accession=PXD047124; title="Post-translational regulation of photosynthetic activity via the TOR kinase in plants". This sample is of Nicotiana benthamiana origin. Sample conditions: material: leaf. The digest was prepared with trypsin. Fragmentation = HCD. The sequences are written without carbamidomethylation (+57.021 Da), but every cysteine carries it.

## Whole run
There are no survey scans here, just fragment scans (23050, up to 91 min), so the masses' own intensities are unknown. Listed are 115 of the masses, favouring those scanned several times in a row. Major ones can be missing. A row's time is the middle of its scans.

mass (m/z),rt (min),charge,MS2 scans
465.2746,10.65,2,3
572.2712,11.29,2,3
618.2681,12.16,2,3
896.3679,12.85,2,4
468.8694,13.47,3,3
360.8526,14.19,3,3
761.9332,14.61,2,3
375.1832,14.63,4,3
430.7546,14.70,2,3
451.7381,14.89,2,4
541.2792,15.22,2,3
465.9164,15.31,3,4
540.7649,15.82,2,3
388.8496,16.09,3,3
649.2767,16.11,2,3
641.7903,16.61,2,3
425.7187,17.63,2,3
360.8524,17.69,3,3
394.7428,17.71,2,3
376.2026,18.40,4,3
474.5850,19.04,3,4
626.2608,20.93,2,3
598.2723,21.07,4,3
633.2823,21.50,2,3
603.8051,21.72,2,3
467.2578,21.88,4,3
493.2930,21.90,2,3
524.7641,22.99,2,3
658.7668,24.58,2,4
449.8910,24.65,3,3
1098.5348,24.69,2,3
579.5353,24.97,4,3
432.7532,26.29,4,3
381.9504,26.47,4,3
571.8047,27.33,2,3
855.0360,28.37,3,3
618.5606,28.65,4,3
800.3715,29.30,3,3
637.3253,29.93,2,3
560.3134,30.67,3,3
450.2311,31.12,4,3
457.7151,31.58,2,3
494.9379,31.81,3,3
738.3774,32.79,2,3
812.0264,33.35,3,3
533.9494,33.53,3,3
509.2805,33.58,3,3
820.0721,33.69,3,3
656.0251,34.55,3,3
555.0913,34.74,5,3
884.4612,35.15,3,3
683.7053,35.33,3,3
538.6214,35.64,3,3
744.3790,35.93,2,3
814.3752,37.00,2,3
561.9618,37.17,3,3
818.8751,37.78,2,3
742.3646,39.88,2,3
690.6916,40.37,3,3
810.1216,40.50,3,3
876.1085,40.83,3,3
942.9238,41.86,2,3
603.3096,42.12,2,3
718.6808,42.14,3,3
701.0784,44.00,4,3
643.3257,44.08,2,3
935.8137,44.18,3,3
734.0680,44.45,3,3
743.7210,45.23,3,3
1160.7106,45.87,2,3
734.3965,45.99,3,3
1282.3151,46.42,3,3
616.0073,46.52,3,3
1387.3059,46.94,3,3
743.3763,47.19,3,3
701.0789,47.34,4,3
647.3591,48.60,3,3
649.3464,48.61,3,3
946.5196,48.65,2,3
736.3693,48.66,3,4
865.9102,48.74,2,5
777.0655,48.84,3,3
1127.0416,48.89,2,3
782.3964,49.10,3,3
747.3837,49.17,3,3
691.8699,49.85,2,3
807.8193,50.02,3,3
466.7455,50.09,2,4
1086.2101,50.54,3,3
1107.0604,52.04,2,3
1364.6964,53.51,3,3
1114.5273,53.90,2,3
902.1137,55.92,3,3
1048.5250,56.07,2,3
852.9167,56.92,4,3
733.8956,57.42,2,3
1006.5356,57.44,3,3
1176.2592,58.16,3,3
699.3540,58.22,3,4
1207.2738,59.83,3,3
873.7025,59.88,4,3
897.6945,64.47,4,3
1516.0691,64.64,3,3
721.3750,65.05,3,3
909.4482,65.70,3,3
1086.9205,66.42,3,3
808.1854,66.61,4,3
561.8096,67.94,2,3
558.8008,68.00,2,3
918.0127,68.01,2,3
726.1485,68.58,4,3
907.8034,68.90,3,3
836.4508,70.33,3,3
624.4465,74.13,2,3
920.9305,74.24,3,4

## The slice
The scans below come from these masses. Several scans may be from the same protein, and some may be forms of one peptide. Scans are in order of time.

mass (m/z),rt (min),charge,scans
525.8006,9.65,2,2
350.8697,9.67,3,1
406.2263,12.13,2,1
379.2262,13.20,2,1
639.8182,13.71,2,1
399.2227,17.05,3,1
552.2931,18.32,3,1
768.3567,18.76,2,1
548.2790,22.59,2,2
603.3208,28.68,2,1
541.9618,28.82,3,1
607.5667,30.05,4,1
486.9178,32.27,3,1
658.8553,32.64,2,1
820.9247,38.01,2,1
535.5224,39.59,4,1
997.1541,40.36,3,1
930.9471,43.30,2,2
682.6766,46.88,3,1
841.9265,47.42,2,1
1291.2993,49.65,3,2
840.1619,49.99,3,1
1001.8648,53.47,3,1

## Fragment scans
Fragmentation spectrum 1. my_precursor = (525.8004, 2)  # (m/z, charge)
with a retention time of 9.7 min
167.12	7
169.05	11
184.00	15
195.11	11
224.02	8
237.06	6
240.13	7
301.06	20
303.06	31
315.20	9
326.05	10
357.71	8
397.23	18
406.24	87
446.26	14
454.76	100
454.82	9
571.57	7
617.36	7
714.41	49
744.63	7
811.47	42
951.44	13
Match: AAPPPSSKPAK
How sure: 99%
Peak identities:
mz,ion
454.76,y9++
406.24,y8++
714.41,y7
811.47,y8
397.23,y8-H2O++
195.11,int. PP
315.20,y3
357.71,y7++
167.12,int. PP-CO
240.13,b3
617.36,y6

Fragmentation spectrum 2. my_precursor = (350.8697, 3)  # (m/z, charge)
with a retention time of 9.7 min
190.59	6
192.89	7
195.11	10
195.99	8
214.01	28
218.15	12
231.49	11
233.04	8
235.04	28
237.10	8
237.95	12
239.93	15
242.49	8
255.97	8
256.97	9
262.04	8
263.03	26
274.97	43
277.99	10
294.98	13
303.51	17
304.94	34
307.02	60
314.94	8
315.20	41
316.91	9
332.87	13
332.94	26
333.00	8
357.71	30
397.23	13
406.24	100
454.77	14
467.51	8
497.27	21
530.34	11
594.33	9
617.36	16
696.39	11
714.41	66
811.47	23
Same neutral mass as scan 1, at another charge and at about the same time. The peaks in common include that scan's y3, y6, y7, y7++, y8, y8++ and y9++.
Match: AAPPPSSKPAK
How sure: 99%
Peak identities:
mz,ion
406.24,y8++
714.41,y7
315.20,y3
357.71,y7++
811.47,y8
497.27,int. PPSSK
303.51,y9+++
617.36,y6
454.77,y9++
397.23,y8-H2O++
218.15,y2
195.11,int. PP
594.33,int. PPPSSK

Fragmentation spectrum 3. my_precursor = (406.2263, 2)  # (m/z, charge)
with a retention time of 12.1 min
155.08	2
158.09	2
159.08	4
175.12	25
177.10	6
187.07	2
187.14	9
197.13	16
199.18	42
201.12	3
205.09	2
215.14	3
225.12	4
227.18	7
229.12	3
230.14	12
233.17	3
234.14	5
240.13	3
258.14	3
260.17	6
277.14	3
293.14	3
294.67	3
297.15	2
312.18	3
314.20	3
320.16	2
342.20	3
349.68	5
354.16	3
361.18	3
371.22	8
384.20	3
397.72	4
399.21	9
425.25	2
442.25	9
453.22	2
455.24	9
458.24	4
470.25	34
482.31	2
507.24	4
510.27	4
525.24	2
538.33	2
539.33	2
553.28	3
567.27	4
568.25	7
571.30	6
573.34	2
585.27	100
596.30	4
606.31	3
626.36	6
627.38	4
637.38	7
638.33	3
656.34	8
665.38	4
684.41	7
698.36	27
Match: LLDASHR
How sure: 99%
Peak identities:
mz,ion
585.27,y5
199.18,a2
470.25,y4
698.36,y6
175.12,y1
399.21,y3
568.25,y5-NH3
227.18,b2
349.68,y6++
159.08,int. AS
397.72,p-NH3++
293.14,y5++
229.12,int. LD
201.12,int. LD-CO
312.18,y2
342.20,b3
158.09,y1-NH3
453.22,y4-NH3
Likely interfering peptide: KGPAAIQK, 2+, precursor 406.75. Ions: b5 425.25, b6 538.33, y6 627.38, y7 684.41

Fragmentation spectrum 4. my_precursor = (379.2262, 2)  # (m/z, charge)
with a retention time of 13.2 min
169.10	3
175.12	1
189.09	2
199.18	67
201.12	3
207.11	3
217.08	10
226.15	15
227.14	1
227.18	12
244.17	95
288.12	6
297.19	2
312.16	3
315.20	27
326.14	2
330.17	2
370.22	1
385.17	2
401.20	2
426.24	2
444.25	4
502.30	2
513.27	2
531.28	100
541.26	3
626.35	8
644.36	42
Match: LLSEAPK
How sure: 95%
Peak identities:
mz,ion
531.28,y5
244.17,y2
199.18,a2
644.36,y6
315.20,y3
226.15,y2-H2O
227.18,b2
217.08,int. SE
626.35,y6-H2O
288.12,int. SEA
444.25,y4
312.16,int. LSE-H2O
169.10,int. AP
201.12,int. LS
426.24,y4-H2O
401.20,int. LSEA
189.09,int. SE-CO
385.17,int. SEAP
297.19,y3-H2O
330.17,int. LSE
513.27,y5-H2O
227.14,y2-NH3
370.22,p-H2O++

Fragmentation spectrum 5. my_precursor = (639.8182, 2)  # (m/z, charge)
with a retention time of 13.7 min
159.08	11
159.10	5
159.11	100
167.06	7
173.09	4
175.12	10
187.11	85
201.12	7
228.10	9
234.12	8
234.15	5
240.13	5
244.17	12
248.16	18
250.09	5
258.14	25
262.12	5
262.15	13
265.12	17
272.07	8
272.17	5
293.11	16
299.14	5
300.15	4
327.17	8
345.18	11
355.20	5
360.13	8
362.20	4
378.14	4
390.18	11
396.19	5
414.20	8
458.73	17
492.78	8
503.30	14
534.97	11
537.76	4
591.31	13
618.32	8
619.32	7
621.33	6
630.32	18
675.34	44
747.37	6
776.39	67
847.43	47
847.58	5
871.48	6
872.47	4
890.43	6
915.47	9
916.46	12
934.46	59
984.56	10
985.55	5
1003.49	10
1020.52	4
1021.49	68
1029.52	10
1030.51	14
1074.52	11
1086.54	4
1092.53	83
Match: SVASSATGDQISR
How sure: 99%
Peak identities:
mz,ion
159.11,a2
187.11,b2
1092.53,y11
1021.49,y10
776.39,y7
934.46,y9
847.43,y8
675.34,y6
258.14,b3
458.73,y9-H2O++
503.30,y4
262.15,y2
159.08,int. AS
1074.52,y11-H2O
345.18,b4
175.12,y1
414.20,b5-H2O
618.32,y5
327.17,b4-H2O
201.12,int. IS
240.13,b3-H2O
537.76,y11-H2O++
173.09,int. AT
Likely interfering peptide: YELGRQPANTK, 2+, precursor 638.84. Ions: y2 248.16, b2 293.11, y3 362.20, b5 619.32, b6 747.37, y8 871.48, b8 915.47, y9 984.56

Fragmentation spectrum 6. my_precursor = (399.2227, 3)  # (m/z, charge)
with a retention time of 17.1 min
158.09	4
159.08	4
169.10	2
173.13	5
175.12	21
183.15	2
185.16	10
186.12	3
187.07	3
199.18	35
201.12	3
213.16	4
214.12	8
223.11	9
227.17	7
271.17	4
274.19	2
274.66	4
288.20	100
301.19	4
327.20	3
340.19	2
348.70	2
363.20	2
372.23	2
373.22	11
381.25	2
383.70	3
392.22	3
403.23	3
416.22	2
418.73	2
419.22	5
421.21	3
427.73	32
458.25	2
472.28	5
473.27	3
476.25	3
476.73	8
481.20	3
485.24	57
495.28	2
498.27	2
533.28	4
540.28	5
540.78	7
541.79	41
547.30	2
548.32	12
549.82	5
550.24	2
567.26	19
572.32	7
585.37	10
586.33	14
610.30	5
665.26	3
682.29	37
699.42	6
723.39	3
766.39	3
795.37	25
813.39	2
Relative to scan 3, this peptide measures about 384.21 Da heavier. Shared peaks include that scan's b2 and y1. Shifted by that mass, divided by the ion's charge: scan 3's y5++ to 485.24 (y8++ here), y6++ to 541.79 (y9++ here).
Match: LLDASHRDLR
How sure: 99%
Peak identities:
mz,ion
288.20,y2
485.24,y8++
541.79,y9++
199.18,a2
427.73,y7++
175.12,y1
476.73,y8-NH3++
227.17,b2
419.22,y7-NH3++
158.09,y1-NH3
159.08,int. AS
271.17,y2-NH3
392.22,y6++
766.39,y6-NH3
187.07,int. DA
383.70,y6-NH3++
403.23,y3
340.19,y5-NH3++
418.73,y7-H2O++
348.70,y5++

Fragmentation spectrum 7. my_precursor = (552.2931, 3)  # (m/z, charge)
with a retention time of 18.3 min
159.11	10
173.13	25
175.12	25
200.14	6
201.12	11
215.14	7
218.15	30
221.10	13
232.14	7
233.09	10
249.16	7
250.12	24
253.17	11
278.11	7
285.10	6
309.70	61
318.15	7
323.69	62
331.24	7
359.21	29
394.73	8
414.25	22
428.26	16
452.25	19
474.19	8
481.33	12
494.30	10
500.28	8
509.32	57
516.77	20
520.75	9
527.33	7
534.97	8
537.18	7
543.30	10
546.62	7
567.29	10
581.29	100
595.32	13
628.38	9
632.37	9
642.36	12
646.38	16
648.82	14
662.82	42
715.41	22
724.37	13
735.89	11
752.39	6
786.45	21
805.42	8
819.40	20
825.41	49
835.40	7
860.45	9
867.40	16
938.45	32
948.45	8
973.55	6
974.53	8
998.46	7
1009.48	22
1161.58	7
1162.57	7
Match: IRPAAHAADEEYIAK
How sure: 90%
Peak identities:
mz,ion
581.29,b11++
323.69,b6++
509.32,b5
662.82,b12++
938.45,y8
218.15,y2
359.21,b7++
175.12,b3-H2O++
1009.48,y9
516.77,b10++
452.25,b9++
867.40,y7
646.38,b6
481.33,a5
253.17,b2-NH3
201.12,y2-NH3
494.30,y4
394.73,b8++
331.24,y3
537.18,int. DEEY
546.62,p-NH3+++
200.14,y2-H2O
752.39,y6

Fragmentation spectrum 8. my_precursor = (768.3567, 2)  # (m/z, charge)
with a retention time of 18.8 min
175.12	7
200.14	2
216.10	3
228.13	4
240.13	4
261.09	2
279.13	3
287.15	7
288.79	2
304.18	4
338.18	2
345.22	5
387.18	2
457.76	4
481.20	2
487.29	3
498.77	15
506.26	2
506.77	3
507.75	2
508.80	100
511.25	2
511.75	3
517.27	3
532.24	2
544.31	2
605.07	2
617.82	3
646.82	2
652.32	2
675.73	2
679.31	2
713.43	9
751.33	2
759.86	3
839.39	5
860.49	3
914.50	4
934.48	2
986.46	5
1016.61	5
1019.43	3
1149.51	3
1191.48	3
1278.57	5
Match: EKEYFSSTPEYR
How sure: 90%
Peak identities:
mz,ion
175.12,y1
839.39,y7
986.46,y8
1278.57,y10
240.13,b2-H2O
1149.51,y9
679.31,b5-H2O
387.18,b3
338.18,y2
532.24,b4-H2O

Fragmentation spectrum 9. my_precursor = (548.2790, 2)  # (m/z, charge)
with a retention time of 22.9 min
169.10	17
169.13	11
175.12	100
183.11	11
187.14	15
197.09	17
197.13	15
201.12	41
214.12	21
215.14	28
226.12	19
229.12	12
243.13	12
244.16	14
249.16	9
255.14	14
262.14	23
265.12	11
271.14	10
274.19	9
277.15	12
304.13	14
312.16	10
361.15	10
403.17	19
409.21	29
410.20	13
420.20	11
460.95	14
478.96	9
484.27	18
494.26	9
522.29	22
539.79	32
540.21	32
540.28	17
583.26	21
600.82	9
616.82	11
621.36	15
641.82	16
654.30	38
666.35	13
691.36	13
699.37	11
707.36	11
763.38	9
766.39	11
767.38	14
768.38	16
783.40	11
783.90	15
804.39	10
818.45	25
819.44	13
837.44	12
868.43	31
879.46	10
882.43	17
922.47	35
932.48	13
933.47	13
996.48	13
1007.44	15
Match: VNNM[Oxidation]VLFDK
How sure: 99%
Peak identities:
mz,ion
409.21,y3
262.14,y2
522.29,y4
214.12,b2
197.09,b2-NH3
882.43,y7
768.38,y6
621.36,y5
996.48,y8
932.48,y8-CH4SO

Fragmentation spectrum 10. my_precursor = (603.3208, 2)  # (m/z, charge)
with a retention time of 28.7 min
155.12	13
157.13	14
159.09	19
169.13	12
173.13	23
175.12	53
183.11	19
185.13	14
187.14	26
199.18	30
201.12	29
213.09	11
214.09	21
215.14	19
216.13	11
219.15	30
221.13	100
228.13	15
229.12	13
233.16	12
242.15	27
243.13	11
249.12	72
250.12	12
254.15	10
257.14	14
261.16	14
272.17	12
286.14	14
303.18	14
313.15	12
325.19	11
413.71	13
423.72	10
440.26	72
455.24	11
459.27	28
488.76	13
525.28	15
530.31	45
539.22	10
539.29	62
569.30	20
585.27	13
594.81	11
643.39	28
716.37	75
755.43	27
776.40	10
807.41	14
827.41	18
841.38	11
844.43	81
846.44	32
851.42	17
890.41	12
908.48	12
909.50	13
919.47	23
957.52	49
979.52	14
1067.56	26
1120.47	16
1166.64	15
Match: TFIQFEPAPR
How sure: 99%
Peak identities:
mz,ion
221.13,a2
844.43,y7
716.37,y6
249.12,b2
440.26,y4
175.12,y1
957.52,y8
569.30,y5
827.41,y7-NH3
413.71,y7-H2O++
272.17,y2
Likely interfering peptide: VM[Oxidation]LRPAAPGTGVIAGGAVR, 3+, precursor 603.68. Ions: y5 459.27, y7 643.39, b7 755.43, b11 1067.56, b12 1166.64

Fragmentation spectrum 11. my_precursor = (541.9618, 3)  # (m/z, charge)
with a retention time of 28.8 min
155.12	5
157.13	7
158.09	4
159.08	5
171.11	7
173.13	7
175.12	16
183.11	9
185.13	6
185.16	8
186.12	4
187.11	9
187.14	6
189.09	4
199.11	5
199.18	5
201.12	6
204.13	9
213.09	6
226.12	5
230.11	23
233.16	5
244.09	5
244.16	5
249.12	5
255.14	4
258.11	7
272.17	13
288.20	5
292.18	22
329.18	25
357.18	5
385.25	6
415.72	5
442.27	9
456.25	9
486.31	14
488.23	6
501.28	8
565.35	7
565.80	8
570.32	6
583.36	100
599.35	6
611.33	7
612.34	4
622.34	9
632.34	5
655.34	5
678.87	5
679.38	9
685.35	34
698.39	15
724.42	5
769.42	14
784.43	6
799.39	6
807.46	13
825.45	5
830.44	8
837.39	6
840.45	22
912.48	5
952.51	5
Match: TQVLQDVAADPTLPR
How sure: 99%
Peak identities:
mz,ion
583.36,y5
685.35,b6
329.18,b3
230.11,b2
840.45,y8
292.18,y5++
175.12,y1
698.39,y6
486.31,y4
769.42,y7
272.17,y2
442.27,b4
456.25,int. VLQD
258.11,int. AAD
565.35,y5-H2O
171.11,int. VA
385.25,y3
784.43,b7
570.32,b5
213.09,b2-NH3
199.11,int. PT
244.09,int. QD
357.18,int. LQD
255.14,y2-NH3
158.09,y1-NH3

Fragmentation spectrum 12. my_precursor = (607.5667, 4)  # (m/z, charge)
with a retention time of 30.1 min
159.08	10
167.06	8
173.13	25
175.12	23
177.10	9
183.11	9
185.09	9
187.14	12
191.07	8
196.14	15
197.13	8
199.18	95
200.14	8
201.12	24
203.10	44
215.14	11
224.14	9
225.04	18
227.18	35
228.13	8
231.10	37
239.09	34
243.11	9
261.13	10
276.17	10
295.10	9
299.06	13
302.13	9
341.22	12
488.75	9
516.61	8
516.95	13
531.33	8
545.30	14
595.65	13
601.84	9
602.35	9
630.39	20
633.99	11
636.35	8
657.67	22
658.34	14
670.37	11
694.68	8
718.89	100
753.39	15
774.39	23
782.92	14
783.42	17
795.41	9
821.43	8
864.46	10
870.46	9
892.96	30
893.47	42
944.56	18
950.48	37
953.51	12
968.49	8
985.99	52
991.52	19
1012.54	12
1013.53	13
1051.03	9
Match: LITEADGYQPHLIAPEQGYRR
How sure: 99%
Peak identities:
mz,ion
718.89,y12++
199.18,a2
985.99,y17++
203.10,int. TE-CO
893.47,y15++ isotope
231.10,int. TE
950.48,y16++
227.18,b2
892.96,y15++
175.12,y1
657.67,y17+++
783.42,y13++ isotope
753.39,b14-NH3++
545.30,y9++
782.92,y13++
595.65,y15+++
187.14,int. IT-CO
670.37,y11++
215.14,int. IT
633.99,y16+++
864.46,y14++
302.13,int. TEA
601.84,y10++
488.75,y8++
197.13,int. IT-H2O

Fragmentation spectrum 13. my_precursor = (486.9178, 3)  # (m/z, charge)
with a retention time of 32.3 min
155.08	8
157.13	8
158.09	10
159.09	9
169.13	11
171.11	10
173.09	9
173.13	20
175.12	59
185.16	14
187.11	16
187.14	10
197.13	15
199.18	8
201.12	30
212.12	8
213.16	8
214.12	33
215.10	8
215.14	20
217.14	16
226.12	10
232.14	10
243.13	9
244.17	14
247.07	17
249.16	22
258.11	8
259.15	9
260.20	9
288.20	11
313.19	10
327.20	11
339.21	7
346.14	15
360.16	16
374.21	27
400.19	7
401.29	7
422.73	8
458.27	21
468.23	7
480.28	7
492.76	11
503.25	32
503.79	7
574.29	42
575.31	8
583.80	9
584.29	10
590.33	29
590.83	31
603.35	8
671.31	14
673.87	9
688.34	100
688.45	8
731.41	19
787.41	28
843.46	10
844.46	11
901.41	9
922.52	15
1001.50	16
Match: GGVIMDVVNAEQAR
How sure: 99%
Peak identities:
mz,ion
688.34,y6
175.12,y1
574.29,y5
214.12,b3
503.25,y4
787.41,y7
374.21,y3
1001.50,y9
360.16,int. IMD
346.14,int. MDV
671.31,y6-NH3
327.20,b4
158.09,y1-NH3
313.19,int. VVN

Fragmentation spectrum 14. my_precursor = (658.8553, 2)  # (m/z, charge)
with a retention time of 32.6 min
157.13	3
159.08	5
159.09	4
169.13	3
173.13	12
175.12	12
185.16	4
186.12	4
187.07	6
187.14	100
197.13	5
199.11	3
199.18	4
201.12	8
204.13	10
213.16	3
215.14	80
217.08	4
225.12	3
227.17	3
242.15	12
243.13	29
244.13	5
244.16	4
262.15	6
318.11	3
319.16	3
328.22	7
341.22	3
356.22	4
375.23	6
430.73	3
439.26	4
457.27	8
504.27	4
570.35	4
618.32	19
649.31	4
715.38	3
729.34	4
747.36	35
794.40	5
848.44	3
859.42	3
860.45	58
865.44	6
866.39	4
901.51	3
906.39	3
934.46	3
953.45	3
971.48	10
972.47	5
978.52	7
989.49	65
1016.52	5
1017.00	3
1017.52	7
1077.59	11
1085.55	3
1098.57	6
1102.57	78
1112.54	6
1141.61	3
Match: TIIELENELSR
How sure: 99%
Peak identities:
mz,ion
187.14,a2
215.14,b2
1102.57,y9
989.49,y8
860.45,y7
747.36,y6
243.13,int. IE
618.32,y5
173.13,int. LS-CO
175.12,y1
971.48,y8-H2O
201.12,int. LS
457.27,b4
328.22,b3
262.15,y2
375.23,y3
972.47,y8-NH3
197.13,b2-H2O
199.18,int. II-CO
504.27,y4
729.34,y6-H2O
439.26,b4-H2O
570.35,b5
356.22,int. IIE
225.12,int. IE-H2O
1085.55,y9-NH3
430.73,y7++
227.17,int. II

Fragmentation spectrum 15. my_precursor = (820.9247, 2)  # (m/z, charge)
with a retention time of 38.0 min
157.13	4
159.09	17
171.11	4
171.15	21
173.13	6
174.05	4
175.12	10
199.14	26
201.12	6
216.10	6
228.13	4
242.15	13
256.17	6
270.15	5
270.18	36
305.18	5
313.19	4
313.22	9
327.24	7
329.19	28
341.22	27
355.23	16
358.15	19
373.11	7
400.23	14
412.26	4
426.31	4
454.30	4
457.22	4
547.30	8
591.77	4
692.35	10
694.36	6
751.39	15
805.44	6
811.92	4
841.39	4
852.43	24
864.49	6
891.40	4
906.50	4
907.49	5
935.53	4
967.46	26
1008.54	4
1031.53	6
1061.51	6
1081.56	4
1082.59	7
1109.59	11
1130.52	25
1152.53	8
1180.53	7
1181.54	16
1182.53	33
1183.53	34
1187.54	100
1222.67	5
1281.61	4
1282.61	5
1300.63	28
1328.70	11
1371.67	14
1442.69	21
Match: VVAALGYDTGFFAPGR
How sure: 99%
Peak identities:
mz,ion
1187.54,y11
270.18,b3
1300.63,y12
329.19,y3
341.22,b4
199.14,b2
967.46,y9
1130.52,y10
852.43,y8
171.15,a2
1442.69,y14
355.23,int. VAAL
751.39,y7
400.23,y4
1371.67,y13
242.15,int. VAA
175.12,y1
313.22,a4
547.30,y5
256.17,int. AAL
694.36,y6
1282.61,y12-H2O
313.19,int. AALG
811.92,p-H2O++
454.30,b5
171.11,int. VA
426.31,a5

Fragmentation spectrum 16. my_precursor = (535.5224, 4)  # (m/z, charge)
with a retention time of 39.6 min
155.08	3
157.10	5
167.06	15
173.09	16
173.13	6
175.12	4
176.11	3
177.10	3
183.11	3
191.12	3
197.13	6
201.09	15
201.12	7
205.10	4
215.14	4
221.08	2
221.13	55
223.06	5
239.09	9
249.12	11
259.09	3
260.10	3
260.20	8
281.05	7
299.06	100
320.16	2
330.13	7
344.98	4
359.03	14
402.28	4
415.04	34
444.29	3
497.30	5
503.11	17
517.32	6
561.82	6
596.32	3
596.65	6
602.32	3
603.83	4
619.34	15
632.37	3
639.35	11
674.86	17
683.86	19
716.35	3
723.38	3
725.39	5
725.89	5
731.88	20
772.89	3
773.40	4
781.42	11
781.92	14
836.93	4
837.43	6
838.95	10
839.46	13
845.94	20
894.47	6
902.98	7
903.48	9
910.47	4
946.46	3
Match: TFAEEVNAAFREAADKELK
How sure: 99%
Peak identities:
mz,ion
221.13,a2
731.88,y13++
845.94,y15++
674.86,y12++
781.92,y14++ isotope
249.12,b2
639.35,y11++
781.42,y14++
903.48,y8
260.20,y2
330.13,int. AEE
837.43,y15-NH3++
603.83,y10++
910.47,y16++
836.93,y15-H2O++
723.38,y13-NH3++
320.16,b3

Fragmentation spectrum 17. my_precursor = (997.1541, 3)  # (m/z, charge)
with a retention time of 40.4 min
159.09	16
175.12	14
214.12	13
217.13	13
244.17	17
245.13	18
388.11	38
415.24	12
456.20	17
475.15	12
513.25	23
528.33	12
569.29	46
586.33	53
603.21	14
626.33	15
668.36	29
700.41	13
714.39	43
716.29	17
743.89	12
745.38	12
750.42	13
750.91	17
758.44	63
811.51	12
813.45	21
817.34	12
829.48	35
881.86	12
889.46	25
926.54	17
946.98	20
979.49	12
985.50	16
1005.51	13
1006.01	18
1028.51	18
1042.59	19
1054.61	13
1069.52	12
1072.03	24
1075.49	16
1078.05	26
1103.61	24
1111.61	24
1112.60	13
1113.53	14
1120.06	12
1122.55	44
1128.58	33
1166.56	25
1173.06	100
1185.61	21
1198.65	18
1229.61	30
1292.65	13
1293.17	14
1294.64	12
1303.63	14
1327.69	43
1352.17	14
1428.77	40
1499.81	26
Match: TAGGPFITTSYDYDAPIDEYGLIRQPK as its M+1 isotope
How sure: 99%
Peak identities:
mz,ion
1173.06,y20++
1122.55,y19++
1428.77,y12
1229.61,y21++
1499.81,y13
889.46,y15++
1072.03,y18++
1103.61,y9
513.25,b6-H2O
946.98,y16++
1028.51,y17++
244.17,y2
626.33,b7-H2O
1113.53,y19-H2O++
750.42,y13++
745.38,b8
811.51,y7
1294.64,y22-NH3++
528.33,y4

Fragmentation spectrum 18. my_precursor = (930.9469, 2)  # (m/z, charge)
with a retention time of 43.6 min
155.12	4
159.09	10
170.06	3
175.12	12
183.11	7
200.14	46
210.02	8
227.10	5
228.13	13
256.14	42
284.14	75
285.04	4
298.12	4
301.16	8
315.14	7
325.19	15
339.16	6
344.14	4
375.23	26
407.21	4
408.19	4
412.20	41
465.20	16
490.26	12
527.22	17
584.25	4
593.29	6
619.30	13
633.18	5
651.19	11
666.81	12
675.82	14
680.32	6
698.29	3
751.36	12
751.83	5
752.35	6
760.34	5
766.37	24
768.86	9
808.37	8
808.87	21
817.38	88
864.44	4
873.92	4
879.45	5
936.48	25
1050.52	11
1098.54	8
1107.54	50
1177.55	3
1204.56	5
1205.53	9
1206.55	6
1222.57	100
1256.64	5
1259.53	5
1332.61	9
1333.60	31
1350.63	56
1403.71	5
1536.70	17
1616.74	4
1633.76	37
Match: none found

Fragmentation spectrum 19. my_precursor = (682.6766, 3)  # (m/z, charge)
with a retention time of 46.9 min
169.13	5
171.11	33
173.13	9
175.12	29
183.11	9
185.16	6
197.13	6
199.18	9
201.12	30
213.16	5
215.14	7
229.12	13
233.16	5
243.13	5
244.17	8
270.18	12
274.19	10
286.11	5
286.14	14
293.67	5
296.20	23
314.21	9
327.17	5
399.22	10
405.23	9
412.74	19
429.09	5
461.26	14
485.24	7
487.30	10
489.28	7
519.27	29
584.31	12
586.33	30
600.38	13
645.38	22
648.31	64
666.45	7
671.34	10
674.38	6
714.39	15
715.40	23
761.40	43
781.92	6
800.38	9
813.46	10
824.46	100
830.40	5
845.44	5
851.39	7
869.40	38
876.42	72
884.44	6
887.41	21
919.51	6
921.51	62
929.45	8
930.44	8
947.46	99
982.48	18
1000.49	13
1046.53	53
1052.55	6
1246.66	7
Match: VAVEGQSESIVADIENMVR
How sure: 99%
Peak identities:
mz,ion
947.46,y8
876.42,y7
648.31,y5
1046.53,y9
761.40,y6
869.40,b9-H2O
171.11,b2
201.12,int. SI
519.27,y4
175.12,y1
887.41,b9
982.48,b10-H2O
286.14,int. VEG
1000.49,b10
229.12,int. VE
270.18,b3
274.19,y2
671.34,b7
399.22,b4
173.13,int. SI-CO
800.38,b8
183.11,int. SI-H2O
405.23,y3
930.44,y8-NH3
929.45,y8-H2O
215.14,int. IE-CO
185.16,int. IV-CO
213.16,int. IV
243.13,int. IE

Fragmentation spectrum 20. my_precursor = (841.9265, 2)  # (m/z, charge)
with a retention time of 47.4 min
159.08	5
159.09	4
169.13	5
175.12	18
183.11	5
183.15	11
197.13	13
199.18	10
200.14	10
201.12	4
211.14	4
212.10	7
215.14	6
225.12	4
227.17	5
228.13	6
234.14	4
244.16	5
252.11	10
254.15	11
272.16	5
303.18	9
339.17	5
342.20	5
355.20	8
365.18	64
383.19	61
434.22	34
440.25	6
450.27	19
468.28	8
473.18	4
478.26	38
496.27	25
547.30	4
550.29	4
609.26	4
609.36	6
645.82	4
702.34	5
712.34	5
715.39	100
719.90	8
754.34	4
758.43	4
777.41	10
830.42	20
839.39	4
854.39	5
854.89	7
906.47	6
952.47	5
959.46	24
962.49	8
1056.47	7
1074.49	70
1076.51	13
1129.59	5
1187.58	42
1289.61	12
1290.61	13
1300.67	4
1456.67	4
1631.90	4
Match: [Gln->pyro-Glu]-QLGTLLDEDPAIMQR
How sure: 99%
Peak identities:
mz,ion
715.39,y6
1074.49,y9
365.18,b4-H2O
383.19,b4
1187.58,y10
478.26,b5-H2O
434.22,y3
496.27,b5
959.46,y8
830.42,y7
175.12,y1
197.13,a2
254.15,a3
199.18,int. LL-CO
777.41,y14-H2O++
303.18,y2
468.28,a5
355.20,a4
1056.47,y9-H2O
609.36,b6
215.14,int. TL
272.16,int. LGT
342.20,int. LLD
227.17,int. LL
159.08,int. GT
547.30,y4
1300.67,y11
225.12,b2

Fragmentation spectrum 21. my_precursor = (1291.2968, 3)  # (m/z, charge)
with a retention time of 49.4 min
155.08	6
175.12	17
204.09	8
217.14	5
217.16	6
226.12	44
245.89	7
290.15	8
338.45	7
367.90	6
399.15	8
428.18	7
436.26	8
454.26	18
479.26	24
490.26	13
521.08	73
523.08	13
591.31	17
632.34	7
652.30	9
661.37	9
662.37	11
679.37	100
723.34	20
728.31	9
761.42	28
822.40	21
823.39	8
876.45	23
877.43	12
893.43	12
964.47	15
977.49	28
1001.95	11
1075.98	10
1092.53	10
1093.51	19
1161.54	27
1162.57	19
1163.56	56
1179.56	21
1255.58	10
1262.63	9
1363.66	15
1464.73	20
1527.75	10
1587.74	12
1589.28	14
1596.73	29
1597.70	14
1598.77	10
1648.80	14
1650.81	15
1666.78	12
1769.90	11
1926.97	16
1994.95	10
Match: no reliable match

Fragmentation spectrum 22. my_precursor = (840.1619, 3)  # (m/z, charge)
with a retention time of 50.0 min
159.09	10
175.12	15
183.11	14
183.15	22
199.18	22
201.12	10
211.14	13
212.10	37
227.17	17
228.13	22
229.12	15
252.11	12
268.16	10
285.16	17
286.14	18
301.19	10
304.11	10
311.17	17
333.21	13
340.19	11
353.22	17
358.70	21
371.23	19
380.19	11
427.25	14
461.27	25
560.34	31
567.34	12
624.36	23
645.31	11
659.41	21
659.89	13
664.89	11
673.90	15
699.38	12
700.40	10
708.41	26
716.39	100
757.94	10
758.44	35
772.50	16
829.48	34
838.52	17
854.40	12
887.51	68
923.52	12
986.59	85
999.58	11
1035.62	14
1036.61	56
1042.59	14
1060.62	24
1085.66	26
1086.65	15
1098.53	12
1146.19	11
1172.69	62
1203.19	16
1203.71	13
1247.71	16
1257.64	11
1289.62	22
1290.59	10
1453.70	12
Match: LN[Deamidated]GIALRVPTPNVSVVDLVVQVSK
How sure: 90%
Peak identities:
mz,ion
986.59,y9
887.51,y8
1172.69,y11
1036.61,b10
212.10,int. PN
758.44,b15-NH3++
560.34,y5
708.41,b14-H2O++
1085.66,y10
461.27,y4
1060.62,y20++
624.36,b12++
228.13,int. VQ
659.41,y6
286.14,b3
311.17,int. PNV
838.52,b8
1247.71,b12
1203.19,y23++
772.50,y7
673.90,b13++
229.12,b2
427.25,int. VVDL
333.21,y3
567.34,b11++
664.89,b13-H2O++
757.94,b15-H2O++
201.12,a2

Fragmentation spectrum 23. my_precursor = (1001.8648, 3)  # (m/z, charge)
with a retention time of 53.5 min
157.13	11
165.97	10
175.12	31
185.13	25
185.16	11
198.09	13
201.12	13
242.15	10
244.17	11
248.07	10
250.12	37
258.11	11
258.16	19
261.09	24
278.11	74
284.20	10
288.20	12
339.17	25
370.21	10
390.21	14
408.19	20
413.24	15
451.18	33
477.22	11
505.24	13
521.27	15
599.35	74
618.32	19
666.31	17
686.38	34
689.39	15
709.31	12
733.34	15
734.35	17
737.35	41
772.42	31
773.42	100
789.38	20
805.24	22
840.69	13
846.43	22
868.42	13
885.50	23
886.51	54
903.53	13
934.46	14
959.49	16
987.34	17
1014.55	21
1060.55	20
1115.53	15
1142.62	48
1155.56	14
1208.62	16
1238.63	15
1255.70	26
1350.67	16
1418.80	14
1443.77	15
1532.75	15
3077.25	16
Match: ALVEYLTIADQSSAADVIQQLSSPDLVR as its M+1 isotope
How sure: 90%
Peak identities:
mz,ion
773.42,y7
599.35,y5
886.51,y8
1142.62,y10
686.38,y6
175.12,y1
772.42,b7-H2O
1255.70,y11
185.13,b2
885.50,b8-H2O
1014.55,y9
689.39,b6
413.24,b4
903.53,b8
157.13,a2
258.11,int. AAD
370.21,int. IQQ
284.20,b3

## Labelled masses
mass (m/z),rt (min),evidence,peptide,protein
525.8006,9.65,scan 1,AAPPPSSKPAK,40S ribosomal protein S25 (A0A1U7UZX1)
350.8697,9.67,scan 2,AAPPPSSKPAK,40S ribosomal protein S25 (A0A1U7UZX1)
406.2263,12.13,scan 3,LLDASHR,GAPA (or a close relative)
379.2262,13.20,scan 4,LLSEAPK,40S ribosomal protein S25 (A0A1U7UZX1)
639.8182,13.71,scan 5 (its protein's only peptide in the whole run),SVASSATGDQISR,Non-specific lipid-transfer protein (A0A1U7VWW4) (rests on one peptide)
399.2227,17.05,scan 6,LLDASHRDLR,GAPA (or a close relative)
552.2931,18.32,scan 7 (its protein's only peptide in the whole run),IRPAAHAADEEYIAK,catechol oxidase (A0A1U7VZE2) (rests on one peptide)
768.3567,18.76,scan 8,EKEYFSSTPEYR,Dynamin-related protein 5A (A0A1U7V1G4)
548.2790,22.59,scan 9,VNNM[Oxidation]VLFDK,40S ribosomal protein S25 (A0A1U7UZX1)
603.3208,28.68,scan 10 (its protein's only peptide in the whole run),TFIQFEPAPR,Serine/threonine-protein phosphatase PP2A catalytic subunit (Q9XGH7) (rests on one peptide)
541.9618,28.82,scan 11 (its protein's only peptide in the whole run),TQVLQDVAADPTLPR,DNA-directed RNA polymerase subunit (A0A1U7YE40) (rests on one peptide)
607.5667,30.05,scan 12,LITEADGYQPHLIAPEQGYRR,Dynamin-related protein 5A (A0A1U7V1G4)
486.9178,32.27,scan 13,GGVIMDVVNAEQAR,pyridoxal 5'-phosphate synthase (glutamine hydrolyzing) (A0A1U7YLK6)
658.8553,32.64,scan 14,TIIELENELSR,Dynamin-related protein 5A (A0A1U7V1G4)
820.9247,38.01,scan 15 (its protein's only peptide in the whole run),VVAALGYDTGFFAPGR,Beta-glucosidase 44-like (A0A1U7UP72) (rests on one peptide)
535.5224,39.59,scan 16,TFAEEVNAAFREAADKELK,GAPA
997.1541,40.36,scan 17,TAGGPFITTSYDYDAPIDEYGLIRQPK as its M+1 isotope,Beta-galactosidase (A0A1U7WAN8)
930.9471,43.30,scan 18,no label,-
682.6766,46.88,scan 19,VAVEGQSESIVADIENMVR,Dynamin-related protein 5A (A0A1U7V1G4)
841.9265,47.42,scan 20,[Gln->pyro-Glu]-QLGTLLDEDPAIMQR,Dynamin-related protein 5A (A0A1U7V1G4)
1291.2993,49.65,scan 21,no label,-
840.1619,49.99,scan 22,LN[Deamidated]GIALRVPTPNVSVVDLVVQVSK,a variant or close relative of GAPA
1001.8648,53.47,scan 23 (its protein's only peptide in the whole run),ALVEYLTIADQSSAADVIQQLSSPDLVR as its M+1 isotope,Pumilio homolog 24 (A0A1U7YNT1) (rests on one peptide)

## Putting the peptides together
- Scans 1, 2, 4 and 9: 3 peptides of 40S ribosomal protein S25 (LOC104212185, A0A1U7UZX1, Nicotiana sylvestris). These scans cover residues 6-16, 36-44 and 50-56 of its 107 residues.
- Scans 3, 6, 16 and 22: 4 peptides of Glyceraldehyde-3-phosphate dehydrogenase A, chloroplastic (GAPA, P09043, Nicotiana tabacum) or of its close relatives.
- Scans 8, 12, 14, 19 and 20: 5 peptides of Dynamin-related protein 5A (LOC104214162, A0A1U7V1G4, Nicotiana sylvestris). These scans cover residues 148-166, 260-271, 308-318, 388-408 and 570-584 of its 609 residues.